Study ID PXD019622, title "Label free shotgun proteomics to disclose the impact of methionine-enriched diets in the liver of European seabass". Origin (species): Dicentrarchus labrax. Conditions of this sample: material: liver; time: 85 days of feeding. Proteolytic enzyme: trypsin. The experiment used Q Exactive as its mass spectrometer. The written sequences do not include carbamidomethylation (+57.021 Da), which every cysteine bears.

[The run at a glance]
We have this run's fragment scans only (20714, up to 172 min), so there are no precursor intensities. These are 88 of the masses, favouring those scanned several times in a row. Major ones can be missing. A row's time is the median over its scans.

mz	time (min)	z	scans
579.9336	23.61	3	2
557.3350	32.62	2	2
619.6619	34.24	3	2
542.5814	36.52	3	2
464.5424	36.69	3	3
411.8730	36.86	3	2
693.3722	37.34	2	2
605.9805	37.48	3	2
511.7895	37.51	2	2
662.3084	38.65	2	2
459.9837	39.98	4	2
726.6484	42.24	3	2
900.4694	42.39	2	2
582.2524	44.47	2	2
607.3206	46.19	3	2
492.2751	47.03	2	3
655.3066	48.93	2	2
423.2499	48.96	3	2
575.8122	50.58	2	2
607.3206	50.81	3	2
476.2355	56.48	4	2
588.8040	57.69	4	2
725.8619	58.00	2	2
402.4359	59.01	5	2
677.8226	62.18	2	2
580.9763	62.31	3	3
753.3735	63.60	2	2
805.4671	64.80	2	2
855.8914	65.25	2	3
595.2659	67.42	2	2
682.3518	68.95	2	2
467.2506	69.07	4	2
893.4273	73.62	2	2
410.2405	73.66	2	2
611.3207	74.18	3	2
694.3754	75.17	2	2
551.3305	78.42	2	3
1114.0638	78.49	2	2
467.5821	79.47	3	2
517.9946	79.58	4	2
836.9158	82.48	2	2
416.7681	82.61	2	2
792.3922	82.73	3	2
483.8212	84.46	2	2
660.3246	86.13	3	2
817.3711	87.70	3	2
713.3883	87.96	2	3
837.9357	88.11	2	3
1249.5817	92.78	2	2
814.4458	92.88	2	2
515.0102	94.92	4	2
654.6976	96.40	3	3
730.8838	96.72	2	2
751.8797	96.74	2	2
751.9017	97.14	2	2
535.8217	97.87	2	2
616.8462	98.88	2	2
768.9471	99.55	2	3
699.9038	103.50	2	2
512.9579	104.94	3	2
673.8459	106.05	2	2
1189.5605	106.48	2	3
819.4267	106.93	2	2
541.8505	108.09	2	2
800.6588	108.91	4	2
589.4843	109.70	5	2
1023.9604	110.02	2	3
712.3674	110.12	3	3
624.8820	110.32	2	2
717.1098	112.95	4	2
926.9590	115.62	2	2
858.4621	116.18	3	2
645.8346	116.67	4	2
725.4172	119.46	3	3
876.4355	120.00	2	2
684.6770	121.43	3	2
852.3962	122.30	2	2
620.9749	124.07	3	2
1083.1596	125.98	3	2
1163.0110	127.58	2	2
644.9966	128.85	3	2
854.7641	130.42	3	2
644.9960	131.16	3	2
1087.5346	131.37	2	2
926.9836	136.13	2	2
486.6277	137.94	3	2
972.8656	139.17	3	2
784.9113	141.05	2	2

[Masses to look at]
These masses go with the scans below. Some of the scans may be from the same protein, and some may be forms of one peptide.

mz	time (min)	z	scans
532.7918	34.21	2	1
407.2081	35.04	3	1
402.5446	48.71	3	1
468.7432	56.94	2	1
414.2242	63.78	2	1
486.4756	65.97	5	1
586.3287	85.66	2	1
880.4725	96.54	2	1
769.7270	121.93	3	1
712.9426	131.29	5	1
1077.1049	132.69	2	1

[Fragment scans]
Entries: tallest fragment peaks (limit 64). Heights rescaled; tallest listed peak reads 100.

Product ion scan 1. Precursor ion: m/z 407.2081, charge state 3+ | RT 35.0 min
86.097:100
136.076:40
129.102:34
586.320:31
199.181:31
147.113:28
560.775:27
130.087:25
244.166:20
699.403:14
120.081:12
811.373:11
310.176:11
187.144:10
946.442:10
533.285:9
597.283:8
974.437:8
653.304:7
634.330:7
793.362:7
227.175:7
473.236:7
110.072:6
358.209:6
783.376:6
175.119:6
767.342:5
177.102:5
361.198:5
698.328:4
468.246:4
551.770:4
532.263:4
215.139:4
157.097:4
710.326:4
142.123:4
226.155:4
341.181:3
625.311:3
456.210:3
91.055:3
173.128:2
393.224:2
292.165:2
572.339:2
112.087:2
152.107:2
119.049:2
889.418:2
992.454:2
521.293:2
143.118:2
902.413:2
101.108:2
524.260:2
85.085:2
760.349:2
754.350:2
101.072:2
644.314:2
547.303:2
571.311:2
Sequences that fit:
* VGFRYEGTYK, 99%
From: Glucose-6-phosphate 1-dehydrogenase (A0A8C4NZR9)
Assignments:
* 136.076 = imm. Y
* 129.102 = a2
* 147.113 = y1
* 560.775 = y9 2+
* 130.087 = y1-NH3
* 120.081 = imm. F
* 310.176 = y2
* 597.283 = y5
* 361.198 = GFR internal
* 468.246 = y4
* 551.770 = y9-H2O 2+
* 532.263 = y8 2+
* 157.097 = b2
* 292.165 = y2-H2O
* 112.087 = imm. R-NH3
* 101.108 = imm. K
* 524.260 = GFRY internal
* 760.349 = y6

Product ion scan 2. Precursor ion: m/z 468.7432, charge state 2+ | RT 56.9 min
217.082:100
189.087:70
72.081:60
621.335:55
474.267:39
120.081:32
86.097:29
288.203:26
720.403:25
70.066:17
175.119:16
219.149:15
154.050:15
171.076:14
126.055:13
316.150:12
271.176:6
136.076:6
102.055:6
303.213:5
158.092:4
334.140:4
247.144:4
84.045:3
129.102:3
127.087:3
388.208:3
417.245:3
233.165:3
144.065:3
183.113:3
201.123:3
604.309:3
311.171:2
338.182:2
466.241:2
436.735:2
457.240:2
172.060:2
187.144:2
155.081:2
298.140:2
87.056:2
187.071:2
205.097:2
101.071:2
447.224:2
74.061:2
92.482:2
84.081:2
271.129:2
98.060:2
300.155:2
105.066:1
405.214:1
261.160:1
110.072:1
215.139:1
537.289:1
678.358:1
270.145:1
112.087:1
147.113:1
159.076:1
Sequences that fit:
* SEVFGELR, 99%
From: Glucose-6-phosphate 1-dehydrogenase (A0A8C4NZR9)
Assignments:
* 217.082 = b2
* 189.087 = a2
* 72.081 = imm. V
* 621.335 = y5
* 474.267 = y4
* 120.081 = imm. F
* 86.097 = imm. L/I
* 288.203 = y2
* 720.403 = y6
* 175.119 = y1
* 219.149 = VF-CO internal
* 316.150 = b3
* 271.176 = y2-NH3
* 102.055 = imm. E
* 158.092 = y1-NH3
* 334.140 = FGE internal
* 247.144 = VF internal
* 84.045 = imm. E-H2O
* 417.245 = y3
* 604.309 = y5-NH3
* 311.171 = y5 2+
* 457.240 = y4-NH3
* 298.140 = b3-H2O
* 187.071 = GE internal
* 205.097 = FG internal
* 447.224 = FGEL internal
* 300.155 = GEL internal
* 112.087 = imm. R-NH3
* 159.076 = GE-CO internal

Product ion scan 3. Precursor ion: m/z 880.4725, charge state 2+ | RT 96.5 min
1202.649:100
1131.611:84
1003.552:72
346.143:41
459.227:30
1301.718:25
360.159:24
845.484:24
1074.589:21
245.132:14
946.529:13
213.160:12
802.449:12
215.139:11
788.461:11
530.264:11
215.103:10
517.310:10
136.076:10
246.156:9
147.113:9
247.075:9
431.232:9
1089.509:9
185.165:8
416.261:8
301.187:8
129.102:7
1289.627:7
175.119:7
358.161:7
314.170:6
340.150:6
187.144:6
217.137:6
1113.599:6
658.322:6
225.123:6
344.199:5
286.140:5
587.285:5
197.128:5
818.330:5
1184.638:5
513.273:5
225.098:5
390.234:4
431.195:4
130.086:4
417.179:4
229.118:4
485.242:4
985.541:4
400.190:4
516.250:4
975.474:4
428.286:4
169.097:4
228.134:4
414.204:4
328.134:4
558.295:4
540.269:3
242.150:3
Sequences that fit:
* VDMLVAGAGTGGTITGIAR, 99%
From: Cystathionine beta-synthase (LOC127378551, A0A8C4F3S7)
Assignments:
* 1202.649 = y14
* 1131.611 = y13
* 1003.552 = y11
* 346.143 = b3
* 459.227 = b4
* 1301.718 = y15
* 360.159 = DML internal
* 845.484 = y9
* 1074.589 = y12
* 245.132 = ML internal
* 946.529 = y10
* 213.160 = LV internal
* 215.139 = TI internal
* 788.461 = y8
* 215.103 = b2
* 517.310 = y5
* 246.156 = y2
* 247.075 = DM internal
* 431.232 = a4
* 185.165 = LV-CO internal
* 416.261 = y4
* 175.119 = y1
* 187.144 = TI-CO internal
* 217.137 = ML-CO internal
* 1113.599 = y13-H2O
* 344.199 = MLV internal
* 197.128 = TI-H2O internal
* 1184.638 = y14-H2O
* 985.541 = y11-H2O
* 228.134 = VAG internal
* 328.134 = b3-H2O
* 558.295 = b5
* 242.150 = GIA internal

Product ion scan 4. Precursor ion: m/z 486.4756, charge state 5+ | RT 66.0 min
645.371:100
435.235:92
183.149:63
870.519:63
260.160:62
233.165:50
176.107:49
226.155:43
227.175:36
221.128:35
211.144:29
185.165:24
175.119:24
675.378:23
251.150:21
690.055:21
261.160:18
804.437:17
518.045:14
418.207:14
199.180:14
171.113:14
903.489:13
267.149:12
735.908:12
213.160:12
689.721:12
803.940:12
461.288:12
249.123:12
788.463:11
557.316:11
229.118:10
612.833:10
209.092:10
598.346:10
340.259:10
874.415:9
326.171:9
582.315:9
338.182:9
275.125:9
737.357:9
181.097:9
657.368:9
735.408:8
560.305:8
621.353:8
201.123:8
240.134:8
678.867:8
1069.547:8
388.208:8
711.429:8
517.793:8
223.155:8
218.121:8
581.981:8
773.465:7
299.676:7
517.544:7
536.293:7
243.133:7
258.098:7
Sequences that fit:
* IFTPLLHHIDNEKPKPIPYR, 99%
From: Glucose-6-phosphate 1-dehydrogenase (A0A8C4NZR9)
Assignments:
* 645.371 = y5
* 435.235 = y3
* 870.519 = y7
* 233.165 = a2
* 175.119 = y1
* 690.055 = y17 3+ isotope
* 261.160 = b2
* 804.437 = y13 2+ isotope
* 418.207 = y3-NH3
* 735.908 = y12 2+ isotope
* 689.721 = y17 3+
* 803.940 = y13 2+
* 461.288 = PLLH internal
* 598.346 = PLLHH internal
* 582.315 = y14 3+ isotope
* 338.182 = y2
* 657.368 = y16 3+
* 735.408 = y12 2+
* 621.353 = y10 2+
* 678.867 = y11 2+
* 388.208 = LHH internal
* 711.429 = PLLHHI internal
* 218.121 = y3 2+
* 581.981 = y14 3+
* 773.465 = y6
* 536.293 = y13 3+

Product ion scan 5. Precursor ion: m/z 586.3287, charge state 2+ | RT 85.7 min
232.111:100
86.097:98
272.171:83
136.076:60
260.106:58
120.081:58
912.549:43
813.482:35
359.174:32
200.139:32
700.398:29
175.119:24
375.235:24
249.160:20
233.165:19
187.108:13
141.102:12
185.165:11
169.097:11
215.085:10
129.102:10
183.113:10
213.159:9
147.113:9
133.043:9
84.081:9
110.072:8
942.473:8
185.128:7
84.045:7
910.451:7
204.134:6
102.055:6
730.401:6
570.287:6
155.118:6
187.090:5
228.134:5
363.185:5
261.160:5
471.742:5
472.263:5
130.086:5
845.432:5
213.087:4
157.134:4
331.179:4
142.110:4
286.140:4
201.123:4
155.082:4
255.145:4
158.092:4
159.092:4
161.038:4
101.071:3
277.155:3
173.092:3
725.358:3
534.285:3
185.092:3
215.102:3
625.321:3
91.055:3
Sequences that fit:
* CVVILPDSIR, 99%
From: Cystathionine beta-synthase (LOC127378551, A0A8C4F3S7)
Assignments:
* 232.111 = a2
* 86.097 = imm. L/I
* 260.106 = b2
* 912.549 = y8
* 813.482 = y7
* 359.174 = b3
* 700.398 = y6
* 175.119 = y1
* 375.235 = y3
* 185.165 = VI-CO internal
* 183.113 = SI-H2O internal
* 213.159 = VI internal
* 133.043 = a1
* 570.287 = y5-NH3
* 472.263 = b4
* 213.087 = PD internal
* 331.179 = a3
* 201.123 = SI internal
* 158.092 = y1-NH3
* 185.092 = PD-CO internal

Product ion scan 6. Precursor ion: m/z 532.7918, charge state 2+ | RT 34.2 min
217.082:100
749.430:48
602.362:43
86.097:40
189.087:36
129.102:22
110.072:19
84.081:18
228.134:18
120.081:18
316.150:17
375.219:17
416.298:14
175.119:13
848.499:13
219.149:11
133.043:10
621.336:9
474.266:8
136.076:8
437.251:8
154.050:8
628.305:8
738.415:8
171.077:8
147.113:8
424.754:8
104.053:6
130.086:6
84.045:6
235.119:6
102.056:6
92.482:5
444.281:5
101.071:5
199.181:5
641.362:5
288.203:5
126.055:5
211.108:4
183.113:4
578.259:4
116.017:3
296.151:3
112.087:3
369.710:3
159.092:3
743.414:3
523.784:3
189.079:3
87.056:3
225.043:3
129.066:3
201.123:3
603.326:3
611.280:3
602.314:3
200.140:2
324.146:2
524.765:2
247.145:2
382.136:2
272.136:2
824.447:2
Compared with scan 2, this peptide measures about 128.10 Da heavier. Recurring here: that scan's b2 and b3. Shifted by that mass, divided by the ion's charge: that scan's y2 to 416.298 (y3 here), y4 to 602.362 (y5 here), y5 to 749.430 (y6 here), y5 2+ to 375.219 (y6 2+ here), y6 to 848.499 (y7 here).
Sequences that fit:
* SEVFGELRK, 99%
From: Glucose-6-phosphate 1-dehydrogenase (A0A8C4NZR9)
Assignments:
* 217.082 = b2
* 749.430 = y6
* 602.362 = y5
* 86.097 = imm. L/I
* 189.087 = a2
* 129.102 = y1-H2O
* 84.081 = imm. K-NH3
* 120.081 = imm. F
* 316.150 = b3
* 375.219 = y6 2+
* 416.298 = y3
* 848.499 = y7
* 219.149 = VF-CO internal
* 147.113 = y1
* 424.754 = y7 2+
* 130.086 = y1-NH3
* 84.045 = imm. E-H2O
* 102.056 = imm. E
* 112.087 = imm. R-NH3
* 523.784 = prec-H2O 2+
* 247.145 = VF internal

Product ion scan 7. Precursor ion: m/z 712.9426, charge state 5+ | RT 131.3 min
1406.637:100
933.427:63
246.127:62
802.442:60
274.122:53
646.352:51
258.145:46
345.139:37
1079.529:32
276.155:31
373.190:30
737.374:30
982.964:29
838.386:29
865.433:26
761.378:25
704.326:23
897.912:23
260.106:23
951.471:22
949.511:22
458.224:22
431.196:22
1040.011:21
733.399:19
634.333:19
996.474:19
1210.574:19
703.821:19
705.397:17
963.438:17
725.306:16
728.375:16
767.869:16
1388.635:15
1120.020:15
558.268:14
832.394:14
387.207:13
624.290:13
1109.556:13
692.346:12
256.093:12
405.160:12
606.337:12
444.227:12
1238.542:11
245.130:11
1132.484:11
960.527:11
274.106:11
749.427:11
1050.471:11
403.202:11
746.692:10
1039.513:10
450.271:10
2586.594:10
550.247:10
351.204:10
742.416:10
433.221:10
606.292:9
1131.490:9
Sequences that fit:
* DVMQNHLLQMLCLVAMEKPASTSSDDVRDEK, 99%
From: Glucose-6-phosphate 1-dehydrogenase (A0A8C4NZR9)
Assignments:
* 1406.637 = y13
* 933.427 = y17 2+
* 246.127 = LC-CO internal
* 274.122 = LC internal
* 646.352 = y5
* 258.145 = y2-H2O
* 1079.529 = b9
* 276.155 = y2
* 982.964 = y18 2+
* 838.386 = b7
* 761.378 = y6
* 704.326 = y13 2+ isotope
* 897.912 = y16 2+
* 260.106 = MQ internal
* 951.471 = b8
* 431.196 = VAME internal
* 1040.011 = y19 2+ isotope
* 1210.574 = b10
* 703.821 = y13 2+
* 963.438 = y8
* 725.306 = b6
* 767.869 = y14 2+
* 1388.635 = y13-H2O
* 832.394 = y15 2+
* 387.207 = LCL internal
* 405.160 = MLC internal
* 444.227 = CLVA internal
* 1238.542 = y11
* 1050.471 = y9
* 746.692 = y20 3+
* 1039.513 = y19 2+
Probable co-eluting peptide: LMQQAGVPPGVVNIVFGTGPR (3+, m/z 713.06): b2 245.130, b3 373.190, y6 634.333, b7 728.375, y7 733.399, y9 960.527

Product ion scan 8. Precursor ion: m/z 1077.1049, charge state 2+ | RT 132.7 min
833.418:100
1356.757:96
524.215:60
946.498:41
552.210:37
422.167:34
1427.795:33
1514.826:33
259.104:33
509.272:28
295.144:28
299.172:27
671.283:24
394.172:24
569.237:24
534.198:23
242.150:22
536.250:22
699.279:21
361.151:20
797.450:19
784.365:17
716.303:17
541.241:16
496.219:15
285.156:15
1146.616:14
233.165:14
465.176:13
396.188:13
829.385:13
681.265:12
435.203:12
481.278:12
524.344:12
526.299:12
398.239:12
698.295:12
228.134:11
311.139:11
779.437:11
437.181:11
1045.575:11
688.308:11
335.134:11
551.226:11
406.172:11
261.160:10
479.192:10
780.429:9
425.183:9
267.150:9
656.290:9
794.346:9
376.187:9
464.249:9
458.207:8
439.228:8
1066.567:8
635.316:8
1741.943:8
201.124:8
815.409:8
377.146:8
Sequences that fit:
* LQGLNLSAPLTVLPTVTCQK, 99%
From: Cystathionine beta-synthase (LOC127378551, A0A8C4F3S7)
Assignments:
* 833.418 = y7
* 1356.757 = y12
* 946.498 = y8
* 1427.795 = y13
* 1514.826 = y14
* 509.272 = b5-NH3
* 299.172 = b3
* 242.150 = b2
* 536.250 = y4
* 797.450 = b8
* 285.156 = GLN internal
* 1146.616 = y10
* 435.203 = y3
* 524.344 = PLTVL internal
* 526.299 = b5
* 398.239 = GLNL internal
* 228.134 = LN internal
* 779.437 = b8-H2O
* 1045.575 = y9
* 780.429 = b8-NH3
* 635.316 = y5
* 1741.943 = y16
* 201.124 = LS internal
* 815.409 = y7-H2O

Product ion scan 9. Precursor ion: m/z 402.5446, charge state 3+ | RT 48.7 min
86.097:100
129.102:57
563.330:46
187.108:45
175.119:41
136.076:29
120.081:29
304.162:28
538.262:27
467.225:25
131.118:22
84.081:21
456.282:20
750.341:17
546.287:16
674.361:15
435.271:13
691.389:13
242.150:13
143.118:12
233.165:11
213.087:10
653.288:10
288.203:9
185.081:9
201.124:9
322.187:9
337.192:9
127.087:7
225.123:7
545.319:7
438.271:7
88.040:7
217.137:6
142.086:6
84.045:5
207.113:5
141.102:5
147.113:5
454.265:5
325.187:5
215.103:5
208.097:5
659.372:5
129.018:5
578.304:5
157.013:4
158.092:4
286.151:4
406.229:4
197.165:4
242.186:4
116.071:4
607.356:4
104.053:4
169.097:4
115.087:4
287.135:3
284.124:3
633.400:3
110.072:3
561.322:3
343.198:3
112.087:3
Sequences that fit:
* DVKLPDAYER, 99%
From: Glucose-6-phosphate 1-dehydrogenase (A0A8C4NZR9)
Assignments:
* 86.097 = imm. L/I
* 187.108 = a2
* 175.119 = y1
* 136.076 = imm. Y
* 304.162 = y2
* 538.262 = y4
* 467.225 = y3
* 84.081 = imm. K-NH3
* 456.282 = b4
* 750.341 = y6
* 213.087 = PD internal
* 653.288 = y5
* 438.271 = b4-H2O
* 88.040 = a1
* 84.045 = imm. E-H2O
* 454.265 = KLPD internal
* 325.187 = b3-H2O
* 215.103 = b2
* 158.092 = y1-NH3
* 286.151 = y2-H2O
* 242.186 = KL internal
* 287.135 = y2-NH3
* 284.124 = PDA internal
* 343.198 = b3
* 112.087 = imm. R-NH3

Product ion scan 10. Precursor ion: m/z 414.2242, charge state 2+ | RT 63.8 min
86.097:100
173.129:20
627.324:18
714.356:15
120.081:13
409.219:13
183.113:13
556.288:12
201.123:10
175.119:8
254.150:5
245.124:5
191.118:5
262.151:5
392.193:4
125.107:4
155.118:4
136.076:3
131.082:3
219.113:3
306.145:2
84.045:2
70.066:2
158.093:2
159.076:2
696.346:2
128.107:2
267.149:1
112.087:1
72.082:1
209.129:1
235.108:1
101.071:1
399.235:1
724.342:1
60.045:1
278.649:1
Sequences that fit:
* LSAFFSR, 99%
From: Glucose-6-phosphate 1-dehydrogenase (A0A8C4NZR9)
Assignments:
* 86.097 = imm. L/I
* 173.129 = a2
* 627.324 = y5
* 714.356 = y6
* 120.081 = imm. F
* 409.219 = y3
* 183.113 = b2-H2O
* 556.288 = y4
* 201.123 = b2
* 175.119 = y1
* 254.150 = b3-H2O
* 245.124 = y2-NH3
* 191.118 = AF-CO internal
* 262.151 = y2
* 392.193 = y3-NH3
* 131.082 = SA-CO internal
* 219.113 = AF internal
* 306.145 = SAF internal
* 158.093 = y1-NH3
* 159.076 = SA internal
* 696.346 = y6-H2O
* 112.087 = imm. R-NH3
* 235.108 = FS internal
* 60.045 = imm. S
* 278.649 = y4 2+

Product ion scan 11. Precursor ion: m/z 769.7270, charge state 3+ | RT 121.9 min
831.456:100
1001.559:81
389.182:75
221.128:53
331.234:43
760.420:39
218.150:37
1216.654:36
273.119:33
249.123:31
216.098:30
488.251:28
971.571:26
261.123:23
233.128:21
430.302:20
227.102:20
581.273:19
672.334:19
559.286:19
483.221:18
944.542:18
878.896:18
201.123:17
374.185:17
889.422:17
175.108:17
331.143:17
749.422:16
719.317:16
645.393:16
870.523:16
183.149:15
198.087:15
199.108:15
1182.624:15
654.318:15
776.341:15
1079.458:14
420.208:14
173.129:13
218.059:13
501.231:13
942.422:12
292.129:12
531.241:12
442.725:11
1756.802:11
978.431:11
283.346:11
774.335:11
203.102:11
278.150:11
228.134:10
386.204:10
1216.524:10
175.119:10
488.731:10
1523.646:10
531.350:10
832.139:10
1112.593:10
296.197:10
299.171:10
Sequences that fit:
* TTPYQVACGISQGLADNTVIAK, 99%
From: threonine--tRNA ligase (A0A8C4H8M9)
Assignments:
* 831.456 = y8
* 1001.559 = y10
* 389.182 = PYQ internal
* 331.234 = y3
* 760.420 = y7
* 218.150 = y2
* 1216.654 = y12
* 273.119 = SQG internal
* 488.251 = PYQV internal
* 430.302 = y4
* 672.334 = b6-H2O
* 559.286 = PYQVA internal
* 944.542 = y9
* 201.123 = y2-NH3
* 175.108 = a2
* 331.143 = VAC internal
* 719.317 = PYQVAC internal
* 645.393 = y6
* 978.431 = b9
* 203.102 = b2
* 386.204 = GISQ internal
* 531.350 = y5
* 1112.593 = y11-NH3
* 299.171 = QVA internal

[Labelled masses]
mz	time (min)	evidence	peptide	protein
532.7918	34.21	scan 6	SEVFGELRK	Glucose-6-phosphate 1-dehydrogenase (A0A8C4NZR9)
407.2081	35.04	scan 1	VGFRYEGTYK	Glucose-6-phosphate 1-dehydrogenase (A0A8C4NZR9)
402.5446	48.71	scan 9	DVKLPDAYER	Glucose-6-phosphate 1-dehydrogenase (A0A8C4NZR9)
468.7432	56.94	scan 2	SEVFGELR	Glucose-6-phosphate 1-dehydrogenase (A0A8C4NZR9)
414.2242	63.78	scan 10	LSAFFSR	Glucose-6-phosphate 1-dehydrogenase (A0A8C4NZR9)
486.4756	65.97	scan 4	IFTPLLHHIDNEKPKPIPYR	Glucose-6-phosphate 1-dehydrogenase (A0A8C4NZR9)
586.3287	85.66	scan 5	CVVILPDSIR	Cystathionine beta-synthase (A0A8C4F3S7)
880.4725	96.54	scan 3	VDMLVAGAGTGGTITGIAR	Cystathionine beta-synthase (A0A8C4F3S7)
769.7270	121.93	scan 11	TTPYQVACGISQGLADNTVIAK	threonine--tRNA ligase (A0A8C4H8M9)
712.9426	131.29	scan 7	DVMQNHLLQMLCLVAMEKPASTSSDDVRDEK	Glucose-6-phosphate 1-dehydrogenase (A0A8C4NZR9)
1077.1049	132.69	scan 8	LQGLNLSAPLTVLPTVTCQK	Cystathionine beta-synthase (A0A8C4F3S7)

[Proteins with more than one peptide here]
- Scans 1, 2, 4, 6, 7, 9 and 10: 7 peptides of Glucose-6-phosphate 1-dehydrogenase (A0A8C4NZR9). These scans cover residues 37-45, 125-131, 285-315, 457-466, 491-510 and 526-535 of its 542 residues.
- Scans 3, 5 and 8: 3 peptides of Cystathionine beta-synthase (LOC127378551, A0A8C4F3S7). These scans cover residues 277-295, 399-408 and 443-462 of its 596 residues.